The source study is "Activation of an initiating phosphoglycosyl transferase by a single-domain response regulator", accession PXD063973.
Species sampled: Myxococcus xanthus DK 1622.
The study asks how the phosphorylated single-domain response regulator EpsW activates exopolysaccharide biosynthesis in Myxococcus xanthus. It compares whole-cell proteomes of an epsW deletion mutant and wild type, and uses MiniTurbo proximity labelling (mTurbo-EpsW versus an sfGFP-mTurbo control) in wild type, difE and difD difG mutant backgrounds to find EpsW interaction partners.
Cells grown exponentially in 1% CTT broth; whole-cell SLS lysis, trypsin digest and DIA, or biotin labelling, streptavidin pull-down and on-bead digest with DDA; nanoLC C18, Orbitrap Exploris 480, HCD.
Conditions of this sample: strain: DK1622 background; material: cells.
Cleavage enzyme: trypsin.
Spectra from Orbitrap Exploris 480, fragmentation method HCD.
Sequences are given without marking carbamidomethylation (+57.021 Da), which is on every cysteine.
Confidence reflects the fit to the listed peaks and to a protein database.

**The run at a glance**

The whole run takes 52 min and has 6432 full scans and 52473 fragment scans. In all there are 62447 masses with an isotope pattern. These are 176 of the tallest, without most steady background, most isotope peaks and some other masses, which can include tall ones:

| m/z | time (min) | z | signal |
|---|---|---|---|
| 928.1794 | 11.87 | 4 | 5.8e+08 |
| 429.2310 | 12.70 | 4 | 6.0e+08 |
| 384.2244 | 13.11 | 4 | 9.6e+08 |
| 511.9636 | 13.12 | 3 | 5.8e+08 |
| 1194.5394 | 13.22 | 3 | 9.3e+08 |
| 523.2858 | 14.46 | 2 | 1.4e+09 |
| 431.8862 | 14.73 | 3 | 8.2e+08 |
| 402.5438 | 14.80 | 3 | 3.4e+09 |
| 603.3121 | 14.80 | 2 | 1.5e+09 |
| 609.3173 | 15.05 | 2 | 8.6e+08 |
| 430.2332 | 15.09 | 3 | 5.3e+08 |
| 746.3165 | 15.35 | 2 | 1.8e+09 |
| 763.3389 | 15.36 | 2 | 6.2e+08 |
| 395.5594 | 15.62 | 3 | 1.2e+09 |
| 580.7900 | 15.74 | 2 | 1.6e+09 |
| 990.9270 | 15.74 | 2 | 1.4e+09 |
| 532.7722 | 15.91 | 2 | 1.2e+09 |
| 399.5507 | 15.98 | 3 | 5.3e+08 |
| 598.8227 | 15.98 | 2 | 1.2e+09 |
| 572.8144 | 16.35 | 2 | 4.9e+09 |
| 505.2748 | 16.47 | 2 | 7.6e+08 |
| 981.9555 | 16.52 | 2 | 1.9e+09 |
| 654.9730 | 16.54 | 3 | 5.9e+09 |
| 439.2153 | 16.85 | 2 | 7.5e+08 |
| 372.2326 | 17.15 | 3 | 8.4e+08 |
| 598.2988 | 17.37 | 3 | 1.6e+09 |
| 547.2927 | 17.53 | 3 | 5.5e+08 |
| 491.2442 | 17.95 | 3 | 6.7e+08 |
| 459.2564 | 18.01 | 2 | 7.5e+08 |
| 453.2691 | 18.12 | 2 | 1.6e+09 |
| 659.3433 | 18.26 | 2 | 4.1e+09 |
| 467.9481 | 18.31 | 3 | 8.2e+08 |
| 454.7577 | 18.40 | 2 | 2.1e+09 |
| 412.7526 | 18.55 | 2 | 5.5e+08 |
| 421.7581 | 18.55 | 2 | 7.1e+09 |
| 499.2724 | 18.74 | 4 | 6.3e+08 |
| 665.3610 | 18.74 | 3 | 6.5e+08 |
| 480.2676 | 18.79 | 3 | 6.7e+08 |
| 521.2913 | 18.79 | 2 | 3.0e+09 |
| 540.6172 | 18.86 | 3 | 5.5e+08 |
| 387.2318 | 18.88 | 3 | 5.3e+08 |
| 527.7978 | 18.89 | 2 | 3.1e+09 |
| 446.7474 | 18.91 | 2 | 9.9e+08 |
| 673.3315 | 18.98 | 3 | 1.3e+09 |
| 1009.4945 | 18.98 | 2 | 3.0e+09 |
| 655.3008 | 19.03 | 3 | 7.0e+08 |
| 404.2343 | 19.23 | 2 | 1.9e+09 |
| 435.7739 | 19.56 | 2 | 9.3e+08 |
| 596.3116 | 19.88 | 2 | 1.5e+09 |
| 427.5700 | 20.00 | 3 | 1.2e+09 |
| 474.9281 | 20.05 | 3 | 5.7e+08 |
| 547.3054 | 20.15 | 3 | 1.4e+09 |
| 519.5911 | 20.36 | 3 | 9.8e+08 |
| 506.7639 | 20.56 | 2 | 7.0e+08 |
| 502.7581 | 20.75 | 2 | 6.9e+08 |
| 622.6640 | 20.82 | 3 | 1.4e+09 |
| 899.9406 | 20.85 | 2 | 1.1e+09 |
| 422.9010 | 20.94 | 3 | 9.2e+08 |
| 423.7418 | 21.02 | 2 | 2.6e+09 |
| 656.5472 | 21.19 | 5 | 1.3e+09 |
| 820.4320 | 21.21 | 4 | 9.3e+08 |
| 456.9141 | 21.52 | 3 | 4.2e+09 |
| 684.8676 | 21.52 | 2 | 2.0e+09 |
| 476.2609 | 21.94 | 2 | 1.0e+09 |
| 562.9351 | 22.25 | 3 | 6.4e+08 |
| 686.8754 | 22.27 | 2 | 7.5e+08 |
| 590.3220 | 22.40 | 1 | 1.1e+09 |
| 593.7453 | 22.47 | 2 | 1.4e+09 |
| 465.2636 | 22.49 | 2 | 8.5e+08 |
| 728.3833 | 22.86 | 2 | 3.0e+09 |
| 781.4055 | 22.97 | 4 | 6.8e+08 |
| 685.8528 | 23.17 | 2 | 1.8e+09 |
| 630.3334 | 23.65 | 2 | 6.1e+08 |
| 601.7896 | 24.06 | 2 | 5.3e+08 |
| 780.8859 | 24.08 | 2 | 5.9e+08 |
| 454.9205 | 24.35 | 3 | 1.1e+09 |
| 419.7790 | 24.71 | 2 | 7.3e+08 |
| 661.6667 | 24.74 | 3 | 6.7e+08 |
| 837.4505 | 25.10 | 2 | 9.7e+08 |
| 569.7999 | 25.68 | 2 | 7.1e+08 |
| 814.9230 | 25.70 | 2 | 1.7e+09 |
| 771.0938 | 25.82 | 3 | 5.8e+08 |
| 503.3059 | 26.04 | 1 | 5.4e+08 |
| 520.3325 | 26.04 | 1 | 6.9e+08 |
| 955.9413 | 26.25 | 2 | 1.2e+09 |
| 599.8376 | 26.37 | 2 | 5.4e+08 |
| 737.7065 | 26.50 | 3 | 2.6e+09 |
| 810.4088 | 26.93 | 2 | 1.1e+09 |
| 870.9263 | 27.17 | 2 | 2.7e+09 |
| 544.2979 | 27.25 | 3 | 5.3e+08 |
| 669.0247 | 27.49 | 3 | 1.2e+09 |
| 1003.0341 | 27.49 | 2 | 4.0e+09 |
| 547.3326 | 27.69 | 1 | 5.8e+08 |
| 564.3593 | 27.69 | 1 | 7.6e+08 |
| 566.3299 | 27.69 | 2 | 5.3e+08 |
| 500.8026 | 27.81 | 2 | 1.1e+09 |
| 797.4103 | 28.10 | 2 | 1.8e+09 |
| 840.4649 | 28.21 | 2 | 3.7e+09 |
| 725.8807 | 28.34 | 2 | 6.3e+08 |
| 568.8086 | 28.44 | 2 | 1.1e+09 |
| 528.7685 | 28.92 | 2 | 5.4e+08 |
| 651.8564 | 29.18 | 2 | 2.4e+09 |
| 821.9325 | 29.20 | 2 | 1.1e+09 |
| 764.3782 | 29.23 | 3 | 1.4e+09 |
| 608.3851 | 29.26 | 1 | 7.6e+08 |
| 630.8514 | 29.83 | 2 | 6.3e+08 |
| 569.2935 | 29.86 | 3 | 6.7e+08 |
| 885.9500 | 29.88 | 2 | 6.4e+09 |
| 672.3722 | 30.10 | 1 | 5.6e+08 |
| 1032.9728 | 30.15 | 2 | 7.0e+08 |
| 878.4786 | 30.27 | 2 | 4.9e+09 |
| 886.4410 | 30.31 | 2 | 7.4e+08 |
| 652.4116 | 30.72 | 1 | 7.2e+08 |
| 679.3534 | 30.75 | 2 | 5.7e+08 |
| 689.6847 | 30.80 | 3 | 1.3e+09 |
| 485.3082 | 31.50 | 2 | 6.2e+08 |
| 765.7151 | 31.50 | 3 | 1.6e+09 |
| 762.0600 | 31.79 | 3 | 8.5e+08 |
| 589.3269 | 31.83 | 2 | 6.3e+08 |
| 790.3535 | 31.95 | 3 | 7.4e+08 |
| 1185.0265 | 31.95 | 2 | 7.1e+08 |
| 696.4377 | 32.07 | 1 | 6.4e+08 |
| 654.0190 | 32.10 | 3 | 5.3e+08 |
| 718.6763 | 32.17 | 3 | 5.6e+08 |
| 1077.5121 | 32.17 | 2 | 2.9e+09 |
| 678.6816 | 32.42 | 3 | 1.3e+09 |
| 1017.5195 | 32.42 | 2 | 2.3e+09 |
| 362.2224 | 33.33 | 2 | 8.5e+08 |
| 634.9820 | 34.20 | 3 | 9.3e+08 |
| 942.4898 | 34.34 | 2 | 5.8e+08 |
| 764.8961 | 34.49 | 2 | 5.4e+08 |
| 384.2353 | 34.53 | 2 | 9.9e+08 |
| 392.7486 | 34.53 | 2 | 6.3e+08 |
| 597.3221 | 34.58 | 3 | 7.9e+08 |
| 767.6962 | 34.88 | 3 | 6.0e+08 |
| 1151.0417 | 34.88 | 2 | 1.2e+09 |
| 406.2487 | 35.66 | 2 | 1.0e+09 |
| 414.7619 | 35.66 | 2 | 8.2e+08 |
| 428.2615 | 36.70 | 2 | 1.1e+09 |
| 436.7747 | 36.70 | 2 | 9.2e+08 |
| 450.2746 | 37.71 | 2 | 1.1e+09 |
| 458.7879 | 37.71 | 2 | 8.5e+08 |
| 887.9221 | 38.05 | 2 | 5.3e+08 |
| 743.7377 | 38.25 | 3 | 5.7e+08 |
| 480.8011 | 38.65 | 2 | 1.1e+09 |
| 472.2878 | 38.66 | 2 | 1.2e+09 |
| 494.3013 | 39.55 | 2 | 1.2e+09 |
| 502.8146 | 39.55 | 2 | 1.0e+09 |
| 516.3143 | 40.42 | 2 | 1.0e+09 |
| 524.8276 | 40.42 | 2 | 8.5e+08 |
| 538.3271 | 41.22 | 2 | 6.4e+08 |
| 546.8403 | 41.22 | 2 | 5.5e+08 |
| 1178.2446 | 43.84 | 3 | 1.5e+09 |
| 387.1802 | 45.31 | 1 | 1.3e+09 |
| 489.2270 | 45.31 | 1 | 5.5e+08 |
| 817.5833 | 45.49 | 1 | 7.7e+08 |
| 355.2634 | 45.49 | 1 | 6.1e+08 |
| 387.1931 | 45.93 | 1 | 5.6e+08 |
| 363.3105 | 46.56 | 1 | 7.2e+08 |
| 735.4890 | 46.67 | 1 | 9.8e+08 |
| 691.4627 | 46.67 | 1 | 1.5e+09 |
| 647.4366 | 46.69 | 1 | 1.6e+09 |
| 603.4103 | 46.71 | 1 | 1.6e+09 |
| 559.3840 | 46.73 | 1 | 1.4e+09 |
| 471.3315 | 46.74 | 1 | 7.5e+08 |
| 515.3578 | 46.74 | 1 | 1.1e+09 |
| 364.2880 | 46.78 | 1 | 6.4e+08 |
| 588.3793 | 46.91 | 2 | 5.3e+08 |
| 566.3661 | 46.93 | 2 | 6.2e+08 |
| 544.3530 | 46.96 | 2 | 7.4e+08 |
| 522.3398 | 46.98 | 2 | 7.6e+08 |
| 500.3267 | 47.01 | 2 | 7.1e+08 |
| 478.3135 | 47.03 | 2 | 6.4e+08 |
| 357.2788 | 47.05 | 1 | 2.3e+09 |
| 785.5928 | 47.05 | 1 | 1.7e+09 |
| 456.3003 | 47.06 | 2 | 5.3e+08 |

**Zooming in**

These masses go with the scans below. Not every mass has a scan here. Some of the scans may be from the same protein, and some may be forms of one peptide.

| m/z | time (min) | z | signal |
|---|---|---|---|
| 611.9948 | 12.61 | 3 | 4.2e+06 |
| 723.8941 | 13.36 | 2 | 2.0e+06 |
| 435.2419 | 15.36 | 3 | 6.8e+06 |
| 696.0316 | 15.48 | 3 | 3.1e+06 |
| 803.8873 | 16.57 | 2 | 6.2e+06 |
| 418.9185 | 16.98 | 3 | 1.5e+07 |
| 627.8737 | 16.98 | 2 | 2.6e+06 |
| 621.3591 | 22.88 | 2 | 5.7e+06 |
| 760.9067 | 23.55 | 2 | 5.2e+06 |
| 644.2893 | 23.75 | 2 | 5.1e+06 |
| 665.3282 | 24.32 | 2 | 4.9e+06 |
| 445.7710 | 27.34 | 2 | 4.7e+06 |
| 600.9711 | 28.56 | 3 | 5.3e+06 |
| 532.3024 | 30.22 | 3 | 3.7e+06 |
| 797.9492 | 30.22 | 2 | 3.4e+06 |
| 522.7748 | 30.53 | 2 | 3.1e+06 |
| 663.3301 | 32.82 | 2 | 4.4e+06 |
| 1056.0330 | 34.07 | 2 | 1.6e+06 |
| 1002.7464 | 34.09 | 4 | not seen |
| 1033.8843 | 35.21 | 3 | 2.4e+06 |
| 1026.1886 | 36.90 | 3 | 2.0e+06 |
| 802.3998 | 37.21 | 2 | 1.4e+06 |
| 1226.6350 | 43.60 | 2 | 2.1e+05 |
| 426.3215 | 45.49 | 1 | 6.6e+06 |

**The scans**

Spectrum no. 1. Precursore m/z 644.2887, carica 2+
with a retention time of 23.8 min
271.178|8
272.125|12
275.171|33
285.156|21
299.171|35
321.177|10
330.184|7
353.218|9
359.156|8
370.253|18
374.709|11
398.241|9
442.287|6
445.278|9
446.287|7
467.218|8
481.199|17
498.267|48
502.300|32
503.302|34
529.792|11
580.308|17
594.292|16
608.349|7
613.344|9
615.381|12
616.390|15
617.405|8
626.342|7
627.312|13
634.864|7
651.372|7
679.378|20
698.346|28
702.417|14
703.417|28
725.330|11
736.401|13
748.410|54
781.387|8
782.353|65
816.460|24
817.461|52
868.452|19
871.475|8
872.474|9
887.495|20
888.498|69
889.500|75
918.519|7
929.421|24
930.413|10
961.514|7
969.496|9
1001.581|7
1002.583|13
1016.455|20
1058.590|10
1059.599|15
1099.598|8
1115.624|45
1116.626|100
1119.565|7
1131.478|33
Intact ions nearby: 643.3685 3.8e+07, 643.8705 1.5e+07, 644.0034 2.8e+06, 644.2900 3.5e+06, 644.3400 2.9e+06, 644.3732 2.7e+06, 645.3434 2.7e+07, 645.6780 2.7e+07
Fragment matches: 321.177 = y3 +SSK, 594.292 = y5 +LC, 725.330 = y6 +M, 782.353 = y7 +G, 929.421 = y8 +F, 1016.455 = y9 +S, 1131.478 = y10 +D, 272.125 = b3 +GVD, 359.156 = b4 +S
Match: GVDSFGMLCSSK
Certainty: confident, 99%
Likely co-fragmented peptide: AVGGLANSIGGIAGK/2 at m/z 642.87, with 275.171 = y3, 285.156 = b4, 398.241 = b5, 445.278 = y5, 502.300 = y6, 615.381 = y7, 702.417 = y8, 816.460 = y9, 887.495 = y10

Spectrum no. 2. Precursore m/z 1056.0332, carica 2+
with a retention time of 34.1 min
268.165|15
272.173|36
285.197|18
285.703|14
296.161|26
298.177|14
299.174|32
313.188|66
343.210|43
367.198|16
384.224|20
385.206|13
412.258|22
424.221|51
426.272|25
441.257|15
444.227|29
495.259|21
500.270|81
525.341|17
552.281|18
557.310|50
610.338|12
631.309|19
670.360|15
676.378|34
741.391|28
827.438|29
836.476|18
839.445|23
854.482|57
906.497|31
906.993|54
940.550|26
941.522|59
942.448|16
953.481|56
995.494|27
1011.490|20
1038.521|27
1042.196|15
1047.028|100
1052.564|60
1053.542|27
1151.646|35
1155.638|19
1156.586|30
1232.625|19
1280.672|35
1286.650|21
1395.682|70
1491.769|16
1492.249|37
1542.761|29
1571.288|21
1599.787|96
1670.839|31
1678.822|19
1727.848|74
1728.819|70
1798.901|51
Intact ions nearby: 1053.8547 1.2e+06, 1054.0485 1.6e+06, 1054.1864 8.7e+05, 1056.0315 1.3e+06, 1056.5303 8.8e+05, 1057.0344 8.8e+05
Fragment matches: 272.173 = y2 +PR, 343.210 = y3 +A, 676.378 = y6 +SFV, 839.445 = y7 +Y, 953.481 = y8 +N, 1052.564 = y9 +V, 1280.672 = y11 +EV, 1395.682 = y12 +D, 1542.761 = y13 +F, 1599.787 = y14 +G, 1670.839 = y15 +A, 1727.848 = y16 +G, 1798.901 = y17 +A, 313.188 = b3 +QAL, 384.224 = b4 +A, 296.161 = b3-NH3, 367.198 = b4-NH3, 424.221 = b5-NH3, 495.259 = b6-NH3, 552.281 = b7-NH3, 942.448 = b10-H2O, 285.197 = a3, 1047.028 = p-H2O++, 268.165 = internal VAP
Match: QALAGAGFDEVVNYSFVAPR
Certainty: confident, 99%

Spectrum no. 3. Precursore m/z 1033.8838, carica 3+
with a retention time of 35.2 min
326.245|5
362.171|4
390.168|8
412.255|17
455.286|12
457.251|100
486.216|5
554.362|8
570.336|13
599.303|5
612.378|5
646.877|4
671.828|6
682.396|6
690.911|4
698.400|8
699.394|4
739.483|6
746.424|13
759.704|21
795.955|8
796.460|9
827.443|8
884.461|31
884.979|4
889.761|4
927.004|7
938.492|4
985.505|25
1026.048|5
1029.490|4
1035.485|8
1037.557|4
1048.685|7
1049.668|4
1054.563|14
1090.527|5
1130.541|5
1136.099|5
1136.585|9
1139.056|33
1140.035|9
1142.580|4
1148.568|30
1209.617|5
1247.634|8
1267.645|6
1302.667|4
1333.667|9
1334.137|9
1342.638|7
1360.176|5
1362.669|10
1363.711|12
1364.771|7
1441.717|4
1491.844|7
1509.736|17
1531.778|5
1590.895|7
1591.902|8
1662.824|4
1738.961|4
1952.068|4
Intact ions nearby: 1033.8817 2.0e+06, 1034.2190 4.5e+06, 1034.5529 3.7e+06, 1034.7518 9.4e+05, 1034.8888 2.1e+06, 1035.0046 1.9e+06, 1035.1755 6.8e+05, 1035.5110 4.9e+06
Fragment matches: 457.251 = y4, 570.336 = y5 +I, 698.400 = y6 +Q, 827.443 = y7 +E, 884.461 = y8 +G, 985.505 = y9 +T, 1148.568 = y10 +Y, 1247.634 = y11 +V, 1362.669 = y12 +D, 1509.736 = y13 +F, 326.245 = b3 +VIL, 455.286 = b4 +E, 554.362 = b5 +V, 739.483 = b7 +GK, 1048.685 = b10 +PLV, 646.877 = b12++ +ED, 682.396 = b13++ +A, 1491.844 = b14 +Q, 746.424 = b14++, 1590.895 = b15 +V, 795.955 = b15++, 927.004 = b17++ +FD, 1952.068 = b18 +V, 362.171 = internal VFD, 796.460 = b15++ iso1, 1591.902 = b15 iso1
Match: VILEVGKPLVEDAQVFDVYTGEQIPQGR
Certainty: confident, 99%

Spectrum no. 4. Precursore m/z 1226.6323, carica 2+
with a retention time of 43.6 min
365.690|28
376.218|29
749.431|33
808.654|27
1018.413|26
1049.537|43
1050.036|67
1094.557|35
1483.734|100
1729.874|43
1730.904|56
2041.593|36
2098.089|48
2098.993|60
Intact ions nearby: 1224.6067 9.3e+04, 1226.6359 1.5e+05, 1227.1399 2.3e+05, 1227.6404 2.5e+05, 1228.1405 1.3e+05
Fragment matches: 376.218 = y4, 749.431 = y7 +PLY, 1094.557 = y10 +DTE, 1483.734 = y13 +FEL, 1729.874 = y15 +FV, 2098.089 = y19, 1049.537 = y19++, 1050.036 = y19++ iso1
Match: ALGLPDGVFVFELDTEPLYAASK
Certainty: probable, 90%

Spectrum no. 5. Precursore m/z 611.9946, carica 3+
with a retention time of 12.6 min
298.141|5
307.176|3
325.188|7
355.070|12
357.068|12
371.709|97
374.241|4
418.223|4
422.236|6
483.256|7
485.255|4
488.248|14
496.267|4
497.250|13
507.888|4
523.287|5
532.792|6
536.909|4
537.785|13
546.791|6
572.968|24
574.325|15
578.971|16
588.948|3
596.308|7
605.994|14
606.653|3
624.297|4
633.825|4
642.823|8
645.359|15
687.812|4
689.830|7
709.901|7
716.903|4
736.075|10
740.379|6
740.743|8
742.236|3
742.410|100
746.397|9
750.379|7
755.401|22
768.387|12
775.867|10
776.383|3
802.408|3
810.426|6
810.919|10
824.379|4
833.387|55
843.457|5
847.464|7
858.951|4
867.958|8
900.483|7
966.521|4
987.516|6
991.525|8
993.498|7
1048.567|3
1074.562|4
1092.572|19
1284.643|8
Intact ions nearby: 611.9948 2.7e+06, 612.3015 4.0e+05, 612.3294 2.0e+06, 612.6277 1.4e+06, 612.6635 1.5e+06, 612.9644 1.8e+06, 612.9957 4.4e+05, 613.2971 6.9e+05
Fragment matches: 374.241 = y3 +QVK, 574.325 = y5 +AE, 645.359 = y6 +A, 742.410 = y7 +P, 371.709 = y7++, 843.457 = y8 +T, 900.483 = y9 +G, 987.516 = y10 +S, 1284.643 = y13 +PAE, 642.823 = y13++, 755.401 = y15++ +PK, 867.958 = y17++ +PQ, 578.971 = y17+++, 325.188 = b3 +VPQ, 422.236 = b4 +P, 847.464 = b8, 991.525 = b10 +SG, 496.267 = b10++, 1092.572 = b11 +T, 546.791 = b11++, 485.255 = y10-H2O++, 633.825 = y13-H2O++, 746.397 = y15-H2O++, 810.426 = y16-H2O++, 810.919 = y16-NH3++, 858.951 = y17-H2O++, 307.176 = b3-H2O, 1074.562 = b11-H2O, 537.785 = b11-H2O++, 605.994 = p-H2O+++, 298.141 = internal PAE, 523.287 = internal PKPAE, 596.308 = internal PAAEQV
Match: VPQPKPAESGTPAAEQVK
Certainty: confident, 99%

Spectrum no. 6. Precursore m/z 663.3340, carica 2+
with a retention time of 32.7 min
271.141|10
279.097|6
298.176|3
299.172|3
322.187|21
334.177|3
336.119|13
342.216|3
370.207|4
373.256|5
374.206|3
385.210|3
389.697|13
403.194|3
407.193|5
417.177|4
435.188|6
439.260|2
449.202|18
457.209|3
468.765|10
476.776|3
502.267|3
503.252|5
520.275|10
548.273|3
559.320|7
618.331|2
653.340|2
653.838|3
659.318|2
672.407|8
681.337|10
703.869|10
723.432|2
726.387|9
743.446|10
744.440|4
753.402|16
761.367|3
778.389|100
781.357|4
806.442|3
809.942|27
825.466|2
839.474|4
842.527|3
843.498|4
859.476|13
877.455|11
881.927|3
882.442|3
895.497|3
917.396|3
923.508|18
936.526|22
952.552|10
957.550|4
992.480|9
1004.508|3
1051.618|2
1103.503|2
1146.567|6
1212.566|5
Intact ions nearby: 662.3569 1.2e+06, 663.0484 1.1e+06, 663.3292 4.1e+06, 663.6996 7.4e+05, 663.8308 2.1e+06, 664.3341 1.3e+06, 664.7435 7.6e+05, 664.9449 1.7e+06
Fragment matches: 322.187 = y2 +FR, 681.337 = y5 +PFD, 778.389 = y6 +P, 389.697 = y6++, 877.455 = y7 +V, 992.480 = y8 +D, 1212.566 = y10 +GY, 334.177 = b3 +LGY, 449.202 = b4 +D, 548.273 = b5 +V, 761.367 = y6-NH3, 520.275 = a5, 336.119 = internal GYD, 435.188 = internal GYDV, 457.209 = internal PPFD
Match: LGYDVPPFDFR
Certainty: probable, 90%
Likely co-fragmented peptide: ILKGDPVTAGVPLYMLTAK/3 at m/z 663.05, with 726.387 = y6, 839.474 = y7, 936.526 = y8, 952.552 = b10, 1051.618 = b11

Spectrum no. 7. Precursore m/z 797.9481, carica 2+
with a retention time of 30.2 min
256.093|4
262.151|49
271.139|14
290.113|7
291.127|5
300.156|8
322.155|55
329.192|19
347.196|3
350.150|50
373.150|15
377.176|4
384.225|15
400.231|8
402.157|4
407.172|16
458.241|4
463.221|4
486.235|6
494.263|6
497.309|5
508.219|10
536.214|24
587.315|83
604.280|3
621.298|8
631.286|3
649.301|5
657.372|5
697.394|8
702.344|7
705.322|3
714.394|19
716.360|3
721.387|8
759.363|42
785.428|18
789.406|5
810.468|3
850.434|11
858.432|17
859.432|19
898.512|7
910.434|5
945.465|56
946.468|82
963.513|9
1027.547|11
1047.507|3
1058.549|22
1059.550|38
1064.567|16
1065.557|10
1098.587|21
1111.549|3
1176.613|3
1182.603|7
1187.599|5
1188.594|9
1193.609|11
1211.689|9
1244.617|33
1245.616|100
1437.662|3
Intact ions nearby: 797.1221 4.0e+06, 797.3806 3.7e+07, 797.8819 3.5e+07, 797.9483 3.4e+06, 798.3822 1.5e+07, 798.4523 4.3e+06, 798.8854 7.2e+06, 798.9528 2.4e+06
Fragment matches: 329.192 = y3 +PGR, 400.231 = y4 +A, 657.372 = y7 +GTV, 714.394 = y8 +G, 785.428 = y9 +A, 898.512 = y10 +L, 1027.547 = y11 +E, 1098.587 = y12 +A, 1211.689 = y13 +I, 271.139 = b3 +AAQ, 384.225 = b4 +L, 497.309 = b5 +I, 697.394 = b7 +AE, 810.468 = b8 +L
Match: AAQLIAELAGGTVAPGR
Certainty: confident, 99%
Likely co-fragmented peptide: YWGEISVGDPLDSR/2 at m/z 797.38, with 262.151 = y2, 350.150 = b2, 377.176 = y3, 407.172 = b3, 536.214 = b4, 587.315 = y5, 649.301 = b5, 702.344 = y6, 759.363 = y7, 858.432 = y8, 945.465 = y9, 1058.549 = y10, 1187.599 = y11, 1244.617 = y12

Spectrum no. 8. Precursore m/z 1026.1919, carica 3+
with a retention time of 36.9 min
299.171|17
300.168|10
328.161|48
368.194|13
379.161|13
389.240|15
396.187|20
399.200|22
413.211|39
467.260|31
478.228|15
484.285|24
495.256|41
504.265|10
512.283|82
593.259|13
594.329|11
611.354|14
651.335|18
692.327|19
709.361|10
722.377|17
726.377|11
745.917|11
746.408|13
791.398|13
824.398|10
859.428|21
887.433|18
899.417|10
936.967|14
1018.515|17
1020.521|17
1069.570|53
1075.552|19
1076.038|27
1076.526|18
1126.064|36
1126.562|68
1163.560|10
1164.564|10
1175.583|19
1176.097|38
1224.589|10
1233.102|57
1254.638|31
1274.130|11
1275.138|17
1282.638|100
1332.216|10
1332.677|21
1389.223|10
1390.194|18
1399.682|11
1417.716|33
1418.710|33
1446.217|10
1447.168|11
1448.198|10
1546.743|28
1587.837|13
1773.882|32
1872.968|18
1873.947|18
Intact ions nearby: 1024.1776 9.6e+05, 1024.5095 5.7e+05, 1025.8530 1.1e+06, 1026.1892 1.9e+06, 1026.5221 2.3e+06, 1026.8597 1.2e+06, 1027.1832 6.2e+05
Fragment matches: 389.240 = y3 +LEK, 504.265 = y4 +D, 651.335 = y5 +F, 722.377 = y6 +A, 859.428 = y7 +H, 1069.570 = y9 +PL, 1254.638 = y11 +GQ, 1417.716 = y12 +Y, 709.361 = y12++, 1546.743 = y13 +E, 1773.882 = y15 +NL, 887.433 = y15++, 1872.968 = y16 +V, 936.967 = y16++, 1018.515 = y17++ +Y, 1075.552 = y18++ +N, 1126.064 = y19++ +T, 1175.583 = y20++ +V, 1233.102 = y21++ +D, 1282.638 = y22++ +V, 1446.217 = y25++ +NNV, 299.171 = b3 +AIN, 413.211 = b4 +N, 512.283 = b5 +V, 611.354 = b6 +V, 726.377 = b7 +D, 1224.589 = y21-NH3++, 1274.130 = y22-NH3++, 396.187 = b4-NH3, 495.256 = b5-NH3, 594.329 = b6-NH3, 1399.682 = b13-NH3, 484.285 = a5, 328.161 = internal NNV, 379.161 = internal TNY, 478.228 = internal VTNY, 1126.562 = y19++ iso1, 1418.710 = y12 iso1
Match: AINNVVDVTNYVNLEYGQPLHAFDLEK via the M+1 peak
Certainty: confident, 99%

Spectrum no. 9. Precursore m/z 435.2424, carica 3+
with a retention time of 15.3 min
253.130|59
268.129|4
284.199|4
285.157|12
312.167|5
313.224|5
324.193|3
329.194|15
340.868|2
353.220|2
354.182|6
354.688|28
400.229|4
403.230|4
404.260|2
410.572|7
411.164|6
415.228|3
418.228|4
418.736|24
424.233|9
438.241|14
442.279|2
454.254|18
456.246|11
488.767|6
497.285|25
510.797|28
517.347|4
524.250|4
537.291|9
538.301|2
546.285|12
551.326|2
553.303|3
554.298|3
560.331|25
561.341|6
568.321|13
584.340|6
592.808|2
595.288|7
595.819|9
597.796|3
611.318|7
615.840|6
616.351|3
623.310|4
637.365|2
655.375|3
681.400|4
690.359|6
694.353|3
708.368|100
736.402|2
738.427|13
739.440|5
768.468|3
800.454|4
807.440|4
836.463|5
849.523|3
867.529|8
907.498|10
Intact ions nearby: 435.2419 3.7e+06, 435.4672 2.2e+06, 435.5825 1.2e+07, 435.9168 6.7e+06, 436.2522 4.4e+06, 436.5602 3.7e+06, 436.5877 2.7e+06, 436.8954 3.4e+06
Fragment matches: 329.194 = y3 +PGR, 400.229 = y4 +A, 497.285 = y5 +P, 568.321 = y6 +A, 681.400 = y7 +I, 738.427 = y8 +G, 438.241 = y9++ +H, 488.767 = y10++ +T, 546.285 = y11++ +D, 595.819 = y12++ +V, 623.310 = b6, 736.402 = b7 +I, 807.440 = b8 +A, 312.167 = y3-NH3, 353.220 = internal IAPA, 411.164 = internal DTHG
Match: LVDTHGIAPAPGR
Certainty: confident, 99%

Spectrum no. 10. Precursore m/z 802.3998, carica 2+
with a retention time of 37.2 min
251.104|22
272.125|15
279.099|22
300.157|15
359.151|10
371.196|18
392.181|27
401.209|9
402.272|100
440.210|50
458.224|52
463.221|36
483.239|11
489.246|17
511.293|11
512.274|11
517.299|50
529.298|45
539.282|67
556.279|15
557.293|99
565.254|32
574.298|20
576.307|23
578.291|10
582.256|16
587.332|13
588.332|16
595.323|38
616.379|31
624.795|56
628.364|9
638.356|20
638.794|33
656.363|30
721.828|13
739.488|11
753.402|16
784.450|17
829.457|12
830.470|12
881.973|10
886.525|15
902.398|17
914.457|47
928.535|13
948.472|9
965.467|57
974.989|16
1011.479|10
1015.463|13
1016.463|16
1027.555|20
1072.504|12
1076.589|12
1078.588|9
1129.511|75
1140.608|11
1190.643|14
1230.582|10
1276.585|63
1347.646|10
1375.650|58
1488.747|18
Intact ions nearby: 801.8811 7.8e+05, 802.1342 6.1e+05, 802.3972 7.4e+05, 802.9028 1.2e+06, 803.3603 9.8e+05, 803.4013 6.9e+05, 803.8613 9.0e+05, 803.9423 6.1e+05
Fragment matches: 556.279 = b5, 902.398 = b8 +DAC, 1015.463 = b9 +L, 1072.504 = b10 +G, 1129.511 = b11 +G, 565.254 = b11++, 1276.585 = b12 +F, 638.794 = b12++, 1375.650 = b13 +V, 1488.747 = b14 +L
Match: IGFHTDACLGGFVLP
Certainty: confident, 99%

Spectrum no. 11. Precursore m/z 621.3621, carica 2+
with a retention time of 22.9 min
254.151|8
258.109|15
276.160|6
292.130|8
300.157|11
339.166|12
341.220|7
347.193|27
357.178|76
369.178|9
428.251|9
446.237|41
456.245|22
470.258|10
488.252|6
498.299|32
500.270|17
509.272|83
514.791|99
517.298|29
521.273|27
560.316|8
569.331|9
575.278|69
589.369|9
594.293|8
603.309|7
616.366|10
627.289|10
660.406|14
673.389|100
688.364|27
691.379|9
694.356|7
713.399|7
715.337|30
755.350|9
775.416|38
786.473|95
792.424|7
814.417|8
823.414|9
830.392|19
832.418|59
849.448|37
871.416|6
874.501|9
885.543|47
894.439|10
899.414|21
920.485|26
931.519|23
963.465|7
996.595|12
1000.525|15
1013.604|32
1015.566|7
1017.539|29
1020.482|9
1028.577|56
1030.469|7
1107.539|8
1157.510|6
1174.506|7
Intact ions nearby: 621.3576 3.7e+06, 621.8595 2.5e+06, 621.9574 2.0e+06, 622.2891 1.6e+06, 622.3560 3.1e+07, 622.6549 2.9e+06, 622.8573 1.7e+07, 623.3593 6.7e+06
Fragment matches: 276.160 = y2 +EK, 347.193 = y3 +A, 517.298 = y5 +AV, 616.366 = y6 +V, 673.389 = y7 +G, 786.473 = y8 +L, 885.543 = y9 +V, 1013.604 = y10 +Q, 357.178 = b3 +VEQ, 456.245 = b4 +V, 569.331 = b5 +L, 428.251 = y4-H2O, 500.270 = y5-NH3, 498.299 = y10-H2O++, 339.166 = b3-H2O, 300.157 = internal VAE, 341.220 = internal QVL, 470.258 = internal EQVL
Match: VEQVLGVAVAEK
Certainty: probable, 90%
Likely co-fragmented peptide: KMGFYQSGMGSLEAEAR/3 at m/z 621.29, with 446.237 = y4, 575.278 = y5, 688.364 = y6, 832.418 = y8, 899.414 = b8, 963.465 = y9, 1020.482 = y10, 1174.506 = b11

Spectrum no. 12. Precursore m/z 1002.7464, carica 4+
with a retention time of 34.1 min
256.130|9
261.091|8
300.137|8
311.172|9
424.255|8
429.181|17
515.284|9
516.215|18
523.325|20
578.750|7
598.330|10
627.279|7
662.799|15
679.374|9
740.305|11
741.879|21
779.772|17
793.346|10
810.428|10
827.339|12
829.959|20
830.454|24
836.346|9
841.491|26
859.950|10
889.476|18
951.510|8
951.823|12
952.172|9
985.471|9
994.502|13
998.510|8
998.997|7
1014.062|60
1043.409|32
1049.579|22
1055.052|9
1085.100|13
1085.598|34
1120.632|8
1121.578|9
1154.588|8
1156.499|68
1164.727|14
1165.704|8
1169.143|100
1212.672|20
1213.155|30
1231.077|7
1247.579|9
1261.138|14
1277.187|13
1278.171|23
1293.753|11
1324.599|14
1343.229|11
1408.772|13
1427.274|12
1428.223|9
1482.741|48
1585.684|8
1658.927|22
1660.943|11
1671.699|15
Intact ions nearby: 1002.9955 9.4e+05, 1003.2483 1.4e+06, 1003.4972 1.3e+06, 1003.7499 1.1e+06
Fragment matches: 841.491 = y9, 1164.727 = y12 +PLL, 1293.753 = y13 +E, 1658.927 = y16 +PHM, 829.959 = y16++, 1014.062 = y20++, 1049.579 = y21++ +A, 1085.100 = y22++ +A, 1120.632 = y23++ +A, 1169.143 = y24++ +P, 779.772 = y24+++, 1212.672 = y25++ +S, 1277.187 = y26++ +E, 951.510 = y29+++ +PAM, 261.091 = b2 +ME, 740.305 = b7, 827.339 = b8 +S, 1043.409 = b10 +TD, 1156.499 = b11 +L, 578.750 = b11++, 627.279 = b12++ +P, 1324.599 = b13 +A, 662.799 = b13++, 1671.699 = b16 +MES, 836.346 = b16++, 256.130 = internal SPA, 300.137 = internal PAM, 311.172 = internal PAAA, 429.181 = internal PAME, 516.215 = internal PAMES, 830.454 = y16++ iso1, 1085.598 = y22++ iso1
Match: MEHAEAASTDLPAMESPAAAPSALPHMEPLLPGVSVGVAR
Certainty: probable, 90%

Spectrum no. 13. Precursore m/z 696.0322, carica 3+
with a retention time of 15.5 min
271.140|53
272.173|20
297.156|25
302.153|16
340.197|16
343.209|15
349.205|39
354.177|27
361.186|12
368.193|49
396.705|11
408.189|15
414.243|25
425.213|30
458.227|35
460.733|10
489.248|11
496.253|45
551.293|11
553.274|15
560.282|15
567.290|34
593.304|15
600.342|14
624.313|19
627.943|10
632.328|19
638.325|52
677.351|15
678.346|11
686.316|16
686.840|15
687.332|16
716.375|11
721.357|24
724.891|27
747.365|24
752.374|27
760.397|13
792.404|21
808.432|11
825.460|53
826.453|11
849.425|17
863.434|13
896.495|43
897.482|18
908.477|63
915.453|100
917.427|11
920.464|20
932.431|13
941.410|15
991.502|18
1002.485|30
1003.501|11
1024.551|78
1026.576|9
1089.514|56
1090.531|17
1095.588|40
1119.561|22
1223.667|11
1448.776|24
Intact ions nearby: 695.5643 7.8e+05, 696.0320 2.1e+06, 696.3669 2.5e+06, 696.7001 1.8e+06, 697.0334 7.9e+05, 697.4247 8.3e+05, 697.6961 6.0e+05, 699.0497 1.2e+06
Fragment matches: 272.173 = y2 +PR, 343.209 = y3 +A, 414.243 = y4 +A, 600.342 = y6 +SV, 349.205 = y7++ +P, 825.460 = y8 +Q, 896.495 = y9 +A, 1024.551 = y11 +GA, 1095.588 = y12 +A, 1223.667 = y13 +Q, 1448.776 = y15 +PQ, 724.891 = y15++, 760.397 = y16++ +A, 908.477 = y20++, 271.140 = b3 +AAQ, 368.193 = b4 +P, 425.213 = b5 +G, 496.253 = b6 +A, 567.290 = b7 +A, 638.325 = b8 +A, 863.434 = b10 +PQ, 991.502 = b11 +Q, 1119.561 = b13 +AG, 340.197 = y7-H2O++, 808.432 = y8-NH3, 716.375 = y15-NH3++, 408.189 = b5-NH3, 297.156 = internal AQP, 354.177 = internal PQQ, 553.274 = internal PQQAGA
Match: AAQPGAAAPQQAGAAQPSVAAPR
Certainty: confident, 99%

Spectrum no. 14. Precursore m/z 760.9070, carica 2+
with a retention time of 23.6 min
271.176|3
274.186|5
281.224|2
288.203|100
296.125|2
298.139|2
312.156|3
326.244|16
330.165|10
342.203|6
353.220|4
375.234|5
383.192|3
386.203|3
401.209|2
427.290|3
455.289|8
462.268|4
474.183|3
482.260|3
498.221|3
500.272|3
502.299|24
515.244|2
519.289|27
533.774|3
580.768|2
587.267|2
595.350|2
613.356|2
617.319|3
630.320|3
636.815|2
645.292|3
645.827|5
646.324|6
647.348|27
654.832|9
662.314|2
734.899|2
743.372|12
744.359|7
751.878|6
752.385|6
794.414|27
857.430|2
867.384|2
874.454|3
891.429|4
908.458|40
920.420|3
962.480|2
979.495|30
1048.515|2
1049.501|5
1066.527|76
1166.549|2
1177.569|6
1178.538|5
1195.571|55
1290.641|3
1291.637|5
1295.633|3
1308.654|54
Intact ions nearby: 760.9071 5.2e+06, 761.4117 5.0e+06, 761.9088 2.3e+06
Fragment matches: 274.186 = y2 +VR, 375.234 = y3 +T, 462.268 = y4 +S, 519.289 = y5 +G, 647.348 = y6 +Q, 794.414 = y7 +F, 908.458 = y8 +N, 979.495 = y9 +A, 1066.527 = y10 +S, 1195.571 = y11 +E, 1308.654 = y12 +L, 654.832 = y12++, 326.244 = b3 +LVL, 455.289 = b4 +E, 613.356 = b6 +SA, 630.320 = y6-NH3, 891.429 = y8-NH3, 1048.515 = y10-H2O, 1049.501 = y10-NH3, 1177.569 = y11-H2O, 1178.538 = y11-NH3, 1290.641 = y12-H2O, 1291.637 = y12-NH3, 645.827 = y12-H2O++, 646.324 = y12-NH3++, 595.350 = b6-H2O, 427.290 = a4, 312.156 = internal LES-H2O, 330.165 = internal LES, 342.203 = internal VLE
Match: LVLESANFQGSTVR
Certainty: confident, 99%

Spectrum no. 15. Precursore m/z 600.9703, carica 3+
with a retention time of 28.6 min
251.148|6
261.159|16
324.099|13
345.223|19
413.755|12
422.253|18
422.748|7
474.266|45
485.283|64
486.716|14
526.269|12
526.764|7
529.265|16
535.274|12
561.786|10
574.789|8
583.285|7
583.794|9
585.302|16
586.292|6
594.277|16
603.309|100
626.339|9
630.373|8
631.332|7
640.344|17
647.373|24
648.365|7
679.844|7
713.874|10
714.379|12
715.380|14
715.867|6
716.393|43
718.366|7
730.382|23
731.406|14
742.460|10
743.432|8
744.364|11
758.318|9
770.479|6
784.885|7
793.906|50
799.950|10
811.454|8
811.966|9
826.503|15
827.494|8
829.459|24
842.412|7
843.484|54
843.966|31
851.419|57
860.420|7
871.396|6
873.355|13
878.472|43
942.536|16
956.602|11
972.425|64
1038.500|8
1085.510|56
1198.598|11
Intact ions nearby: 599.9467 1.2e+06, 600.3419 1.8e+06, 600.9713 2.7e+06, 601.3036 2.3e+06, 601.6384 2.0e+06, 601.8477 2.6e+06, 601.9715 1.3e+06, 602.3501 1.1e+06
Fragment matches: 345.223 = y3 +VAR, 474.266 = y4 +E, 603.309 = y5 +E, 716.393 = y6 +L, 679.844 = y11++, 744.364 = y12++ +E, 793.906 = y13++ +V, 851.419 = y14++ +D, 972.425 = b8, 486.716 = b8++, 1085.510 = b9 +L, 1198.598 = b10 +L, 585.302 = y5-H2O, 842.412 = y14-H2O++
Match: VDVEREEDLLEEVAR
Certainty: confident, 99%

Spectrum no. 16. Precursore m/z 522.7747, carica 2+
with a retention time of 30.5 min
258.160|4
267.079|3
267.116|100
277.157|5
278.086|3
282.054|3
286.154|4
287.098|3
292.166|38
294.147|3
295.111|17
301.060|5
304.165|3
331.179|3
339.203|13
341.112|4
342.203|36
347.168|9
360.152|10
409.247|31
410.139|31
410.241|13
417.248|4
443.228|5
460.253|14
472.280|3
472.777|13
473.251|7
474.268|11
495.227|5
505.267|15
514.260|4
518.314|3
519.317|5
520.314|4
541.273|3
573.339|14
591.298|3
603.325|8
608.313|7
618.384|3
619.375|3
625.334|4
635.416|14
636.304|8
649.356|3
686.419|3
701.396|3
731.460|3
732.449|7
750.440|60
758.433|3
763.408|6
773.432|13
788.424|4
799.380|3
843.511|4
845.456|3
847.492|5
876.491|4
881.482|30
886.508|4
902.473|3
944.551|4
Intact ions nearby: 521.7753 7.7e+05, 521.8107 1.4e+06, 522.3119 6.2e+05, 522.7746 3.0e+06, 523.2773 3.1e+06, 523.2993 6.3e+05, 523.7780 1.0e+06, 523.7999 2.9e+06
Fragment matches: 409.247 = y3 +YKV, 635.416 = y5 +LL, 750.440 = y6 +D, 881.482 = y7 +M, 295.111 = b2 +YM, 410.139 = b3 +D, 636.304 = b5 +LL, 799.380 = b6 +Y, 618.384 = y5-NH3, 267.116 = a2, 608.313 = a5, 514.260 = p-NH3++, 277.157 = internal LY, 292.166 = internal YK, 342.203 = internal DLL, 505.267 = internal DLLY
Match: YMDLLYKV
Certainty: confident, 99%
Likely co-fragmented peptide: M[Oxidation]LVSTVMSNIGLER/3 at m/z 522.61, with 417.248 = y3, 474.268 = y4, 701.396 = y6, 788.424 = y7

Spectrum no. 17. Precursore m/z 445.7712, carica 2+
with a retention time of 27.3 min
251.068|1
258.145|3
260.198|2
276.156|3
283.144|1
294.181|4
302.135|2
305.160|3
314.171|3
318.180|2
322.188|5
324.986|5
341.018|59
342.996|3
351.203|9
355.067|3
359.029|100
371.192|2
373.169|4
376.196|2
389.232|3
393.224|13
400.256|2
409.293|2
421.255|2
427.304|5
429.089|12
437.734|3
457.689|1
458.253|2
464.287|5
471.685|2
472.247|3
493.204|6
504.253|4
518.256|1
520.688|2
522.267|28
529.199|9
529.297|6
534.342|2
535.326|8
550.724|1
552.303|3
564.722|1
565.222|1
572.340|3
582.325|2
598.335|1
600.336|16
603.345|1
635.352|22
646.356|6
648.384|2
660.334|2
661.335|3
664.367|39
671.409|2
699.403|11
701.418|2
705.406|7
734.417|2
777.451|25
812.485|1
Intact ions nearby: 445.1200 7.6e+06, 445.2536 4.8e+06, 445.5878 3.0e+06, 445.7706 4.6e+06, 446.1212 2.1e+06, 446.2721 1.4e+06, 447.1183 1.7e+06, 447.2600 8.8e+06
Fragment matches: 294.181 = y2 +FK, 351.203 = y3 +G, 464.287 = y4 +L, 535.326 = y5 +A, 664.367 = y6 +E, 777.451 = y7 +L, 389.232 = y7++, 646.356 = y6-H2O, 314.171 = internal LEA, 318.180 = internal LGF, 371.192 = internal EALG
Match: ILEALGFK
Certainty: confident, 98%
Likely co-fragmented peptide: KVTAEAVIEAFR/3 at m/z 445.25, with 322.188 = y2, 393.224 = y3, 400.256 = b4, 522.267 = y4, 529.297 = b5, 600.336 = b6, 635.352 = y5, 699.403 = b7, 734.417 = y6, 812.485 = b8

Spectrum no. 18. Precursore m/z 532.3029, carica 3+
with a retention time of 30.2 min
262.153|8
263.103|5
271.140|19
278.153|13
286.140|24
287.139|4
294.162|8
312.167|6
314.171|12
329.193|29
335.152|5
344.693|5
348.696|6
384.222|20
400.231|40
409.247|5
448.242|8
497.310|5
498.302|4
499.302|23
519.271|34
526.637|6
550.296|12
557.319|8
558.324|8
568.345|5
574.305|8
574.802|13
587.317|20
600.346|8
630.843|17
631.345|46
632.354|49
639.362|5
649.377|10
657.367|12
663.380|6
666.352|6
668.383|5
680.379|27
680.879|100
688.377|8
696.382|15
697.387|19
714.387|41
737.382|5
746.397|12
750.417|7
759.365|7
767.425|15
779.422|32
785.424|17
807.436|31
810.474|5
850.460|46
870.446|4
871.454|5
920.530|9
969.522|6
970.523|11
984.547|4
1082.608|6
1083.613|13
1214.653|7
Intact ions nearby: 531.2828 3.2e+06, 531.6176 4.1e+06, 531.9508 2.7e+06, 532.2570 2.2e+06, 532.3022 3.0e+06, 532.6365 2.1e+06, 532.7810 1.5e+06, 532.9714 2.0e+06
Same neutral mass as scan 7, in a different charge state and at about the same time. Shared peaks include scan 7's b5, b7, b8, y3, y4, y7, y8 and y9.
Fragment matches: 329.193 = y3 +PGR, 400.231 = y4 +A, 499.302 = y5 +V, 600.346 = y6 +T, 657.367 = y7 +G, 714.387 = y8 +G, 785.424 = y9 +A, 271.140 = b3 +AAQ, 384.222 = b4 +L, 497.310 = b5 +I, 568.345 = b6 +A, 697.387 = b7 +E, 810.474 = b8 +L, 312.167 = y3-NH3, 639.362 = y7-H2O, 696.382 = y8-H2O, 348.696 = y8-H2O++, 920.530 = b10-H2O, 314.171 = internal IAE
Match: AAQLIAELAGGTVAPGR
Certainty: confident, 99%

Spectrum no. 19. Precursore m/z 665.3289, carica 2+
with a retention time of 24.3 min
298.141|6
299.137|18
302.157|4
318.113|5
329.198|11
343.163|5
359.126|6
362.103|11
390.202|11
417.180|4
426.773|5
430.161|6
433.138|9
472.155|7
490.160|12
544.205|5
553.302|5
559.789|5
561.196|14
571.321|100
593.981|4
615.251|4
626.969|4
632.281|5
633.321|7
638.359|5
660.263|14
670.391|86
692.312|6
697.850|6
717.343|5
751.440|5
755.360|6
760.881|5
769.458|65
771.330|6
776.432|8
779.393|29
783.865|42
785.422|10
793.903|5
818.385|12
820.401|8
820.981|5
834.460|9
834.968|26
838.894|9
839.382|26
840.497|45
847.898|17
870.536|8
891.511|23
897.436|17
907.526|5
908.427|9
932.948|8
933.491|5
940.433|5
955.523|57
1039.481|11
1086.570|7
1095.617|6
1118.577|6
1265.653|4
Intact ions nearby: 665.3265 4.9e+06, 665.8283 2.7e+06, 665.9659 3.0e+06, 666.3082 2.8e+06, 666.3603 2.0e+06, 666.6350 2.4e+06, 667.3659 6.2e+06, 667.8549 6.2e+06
Fragment matches: 571.321 = y5, 670.391 = y6 +V, 769.458 = y7 +V, 840.497 = y8 +A, 955.523 = y9 +D, 1086.570 = y10 +M, 490.160 = b5, 561.196 = b6 +A, 660.263 = b7 +V, 472.155 = b5-H2O, 318.113 = internal ADM, 362.103 = internal DMD, 417.180 = internal MDAV, 433.138 = internal ADMD
Match: GADMDAVVPAIDR
Certainty: confident, 99%

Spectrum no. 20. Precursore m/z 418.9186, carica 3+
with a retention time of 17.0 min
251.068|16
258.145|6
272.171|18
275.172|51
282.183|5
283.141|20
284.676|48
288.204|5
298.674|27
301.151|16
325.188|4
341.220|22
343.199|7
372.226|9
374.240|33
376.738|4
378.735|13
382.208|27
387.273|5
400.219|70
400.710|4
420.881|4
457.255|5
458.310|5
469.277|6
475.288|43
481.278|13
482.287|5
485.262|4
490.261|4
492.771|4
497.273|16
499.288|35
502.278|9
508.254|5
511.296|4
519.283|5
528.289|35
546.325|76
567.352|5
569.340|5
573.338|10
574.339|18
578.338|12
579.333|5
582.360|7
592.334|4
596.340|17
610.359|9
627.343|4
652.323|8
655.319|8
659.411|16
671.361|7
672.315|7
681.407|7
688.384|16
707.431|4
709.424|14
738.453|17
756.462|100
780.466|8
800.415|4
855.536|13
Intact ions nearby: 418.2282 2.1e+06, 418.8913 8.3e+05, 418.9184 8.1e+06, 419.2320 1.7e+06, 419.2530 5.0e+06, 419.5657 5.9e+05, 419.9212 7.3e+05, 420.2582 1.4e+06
Fragment matches: 275.172 = y3 +GAK, 374.240 = y4 +V, 475.288 = y5 +T, 546.325 = y6 +A, 659.411 = y7 +L, 756.462 = y8 +P, 378.735 = y8++, 855.536 = y9 +V, 578.338 = y12++ +GDK, 400.219 = b4, 499.288 = b5 +V, 596.340 = b6 +P, 298.674 = b6++, 709.424 = b7 +L, 780.466 = b8 +A, 258.145 = y3-NH3, 738.453 = y8-H2O, 569.340 = y12-H2O++, 382.208 = b4-H2O, 481.278 = b5-H2O, 372.226 = a4, 282.183 = internal PLA, 301.151 = internal GDK, 343.199 = internal DKV
Match: VGDKVPLATVGAK
Certainty: confident, 99%

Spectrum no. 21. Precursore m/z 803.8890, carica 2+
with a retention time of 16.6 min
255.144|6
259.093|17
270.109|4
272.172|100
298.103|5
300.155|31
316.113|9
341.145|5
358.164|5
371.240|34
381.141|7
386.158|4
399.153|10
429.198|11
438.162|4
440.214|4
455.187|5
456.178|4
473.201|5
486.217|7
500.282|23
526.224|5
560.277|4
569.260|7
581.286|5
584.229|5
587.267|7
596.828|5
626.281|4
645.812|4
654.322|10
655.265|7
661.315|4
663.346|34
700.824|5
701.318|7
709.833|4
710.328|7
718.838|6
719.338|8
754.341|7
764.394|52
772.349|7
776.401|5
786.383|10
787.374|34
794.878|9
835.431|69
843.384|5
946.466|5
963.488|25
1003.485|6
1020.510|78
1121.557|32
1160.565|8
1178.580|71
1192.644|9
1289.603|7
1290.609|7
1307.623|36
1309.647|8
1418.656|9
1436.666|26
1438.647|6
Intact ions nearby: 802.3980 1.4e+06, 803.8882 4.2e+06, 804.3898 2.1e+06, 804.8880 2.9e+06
Fragment matches: 272.172 = y2 +PR, 371.240 = y3 +V, 500.282 = y4 +E, 663.346 = y5 +Y, 764.394 = y6 +T, 835.431 = y7 +A, 963.488 = y8 +Q, 1020.510 = y9 +G, 1121.557 = y10 +T, 1178.580 = y11 +G, 1307.623 = y12 +E, 1436.666 = y13 +E, 718.838 = y13++, 300.155 = b3 +AVE, 429.198 = b4 +E, 486.217 = b5 +G, 587.267 = b6 +T, 772.349 = b8 +GQ, 843.384 = b9 +A, 255.144 = y2-NH3, 946.466 = y8-NH3, 1003.485 = y9-NH3, 1160.565 = y11-H2O, 581.286 = y11-NH3++, 1289.603 = y12-H2O, 1418.656 = y13-H2O, 709.833 = y13-H2O++, 710.328 = y13-NH3++, 569.260 = b6-H2O, 626.281 = b7-H2O, 754.341 = b8-H2O, 794.878 = p-H2O++, 259.093 = internal EE, 298.103 = internal EEG-H2O, 316.113 = internal EEG, 719.338 = y13++ iso1, 1290.609 = y12-H2O iso1
Match: AVEEGTGQATYEVPR
Certainty: confident, 99%

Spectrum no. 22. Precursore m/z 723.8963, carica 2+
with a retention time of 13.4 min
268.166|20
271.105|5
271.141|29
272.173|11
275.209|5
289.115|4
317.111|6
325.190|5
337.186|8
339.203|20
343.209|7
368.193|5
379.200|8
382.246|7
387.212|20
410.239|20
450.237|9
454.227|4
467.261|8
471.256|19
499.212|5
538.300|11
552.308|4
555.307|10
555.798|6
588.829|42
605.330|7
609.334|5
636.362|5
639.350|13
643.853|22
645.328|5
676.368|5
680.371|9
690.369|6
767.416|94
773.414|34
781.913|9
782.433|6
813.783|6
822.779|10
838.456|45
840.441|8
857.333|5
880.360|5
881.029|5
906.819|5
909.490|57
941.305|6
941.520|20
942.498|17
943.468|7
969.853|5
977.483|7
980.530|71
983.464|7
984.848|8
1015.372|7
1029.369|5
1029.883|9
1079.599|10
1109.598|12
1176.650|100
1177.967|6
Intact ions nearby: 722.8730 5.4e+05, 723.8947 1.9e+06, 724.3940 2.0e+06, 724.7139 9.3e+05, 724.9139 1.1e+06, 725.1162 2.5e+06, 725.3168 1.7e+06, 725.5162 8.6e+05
Fragment matches: 272.173 = y2 +PR, 343.209 = y3 +A, 767.416 = y7, 838.456 = y8 +A, 909.490 = y9 +A, 980.530 = y10 +A, 1079.599 = y11 +V, 1176.650 = y12 +P, 588.829 = y12++, 271.141 = b3 +AAQ, 368.193 = b4 +P, 467.261 = b5 +V, 538.300 = b6 +A, 609.334 = b7 +A, 680.371 = b8 +A, 450.237 = b5-NH3, 268.166 = internal PVA, 325.190 = internal QPV, 339.203 = internal PVAA, 410.239 = internal PVAAA
Match: AAQPVAAAPQQAAPR
Certainty: confident, 99%

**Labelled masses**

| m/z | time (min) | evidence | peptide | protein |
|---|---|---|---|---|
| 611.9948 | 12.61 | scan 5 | VPQPKPAESGTPAAEQVK | pheT |
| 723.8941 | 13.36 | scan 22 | AAQPVAAAPQQAAPR | RDD domain-containing protein (Q1DD82) |
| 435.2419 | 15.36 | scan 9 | LVDTHGIAPAPGR | RDD domain-containing protein (Q1DD82) |
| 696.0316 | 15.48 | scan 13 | AAQPGAAAPQQAGAAQPSVAAPR | RDD domain-containing protein (Q1DD82) |
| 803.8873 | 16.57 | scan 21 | AVEEGTGQATYEVPR | pheT |
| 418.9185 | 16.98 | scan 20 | VGDKVPLATVGAK | pheT |
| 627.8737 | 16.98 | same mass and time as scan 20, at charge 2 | VGDKVPLATVGAK | pheT |
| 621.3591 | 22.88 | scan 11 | VEQVLGVAVAEK | pheT |
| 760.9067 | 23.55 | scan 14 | LVLESANFQGSTVR | pheT |
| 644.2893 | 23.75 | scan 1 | GVDSFGMLCSSK | pheT |
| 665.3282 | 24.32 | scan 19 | GADMDAVVPAIDR | pheT |
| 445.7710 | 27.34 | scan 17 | ILEALGFK | pheT |
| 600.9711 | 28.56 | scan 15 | VDVEREEDLLEEVAR | pheT |
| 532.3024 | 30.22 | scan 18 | AAQLIAELAGGTVAPGR | pheT |
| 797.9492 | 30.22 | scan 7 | AAQLIAELAGGTVAPGR | pheT |
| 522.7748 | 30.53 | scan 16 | YMDLLYKV | Sphingosine-1-phosphate lyase (Q1D8D2) |
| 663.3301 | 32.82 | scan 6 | LGYDVPPFDFR | Sphingosine-1-phosphate lyase (Q1D8D2) |
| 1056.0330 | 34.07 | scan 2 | QALAGAGFDEVVNYSFVAPR | pheT |
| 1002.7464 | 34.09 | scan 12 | MEHAEAASTDLPAMESPAAAPSALPHMEPLLPGVSVGVAR | RDD domain-containing protein (Q1DD82) |
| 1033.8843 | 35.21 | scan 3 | VILEVGKPLVEDAQVFDVYTGEQIPQGR | pheT |
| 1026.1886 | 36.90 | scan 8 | AINNVVDVTNYVNLEYGQPLHAFDLEK via the M+1 peak | pheT |
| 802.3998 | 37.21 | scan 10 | IGFHTDACLGGFVLP | Sphingosine-1-phosphate lyase (Q1D8D2) |
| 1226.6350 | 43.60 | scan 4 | ALGLPDGVFVFELDTEPLYAASK | pheT |
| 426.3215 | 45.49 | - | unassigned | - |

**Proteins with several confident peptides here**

- Scans 1, 2, 3, 4, 5, 7, 8, 11, 14, 15, 17, 18, 19, 20 and 21: 14 peptides of Phenylalanine--tRNA ligase beta subunit (pheT, Q1D6D9). These scans cover residues 97-109, 123-134, 200-217, 257-283, 344-357, 376-405, 425-436, 441-463, 466-480, 513-532, 690-712 and 746-773 of its 815 residues.
- Scans 6, 10 and 16: 3 peptides of Sphingosine-1-phosphate lyase (MXAN_2880, Q1D8D2). These scans cover residues 270-284, 289-299 and 502-509 of its 509 residues.
- Scans 9, 12, 13 and 22: 4 peptides of RDD domain-containing protein (MXAN_1131, Q1DD82). These scans cover residues 156-178, 203-217, 355-394 and 514-526 of its 570 residues.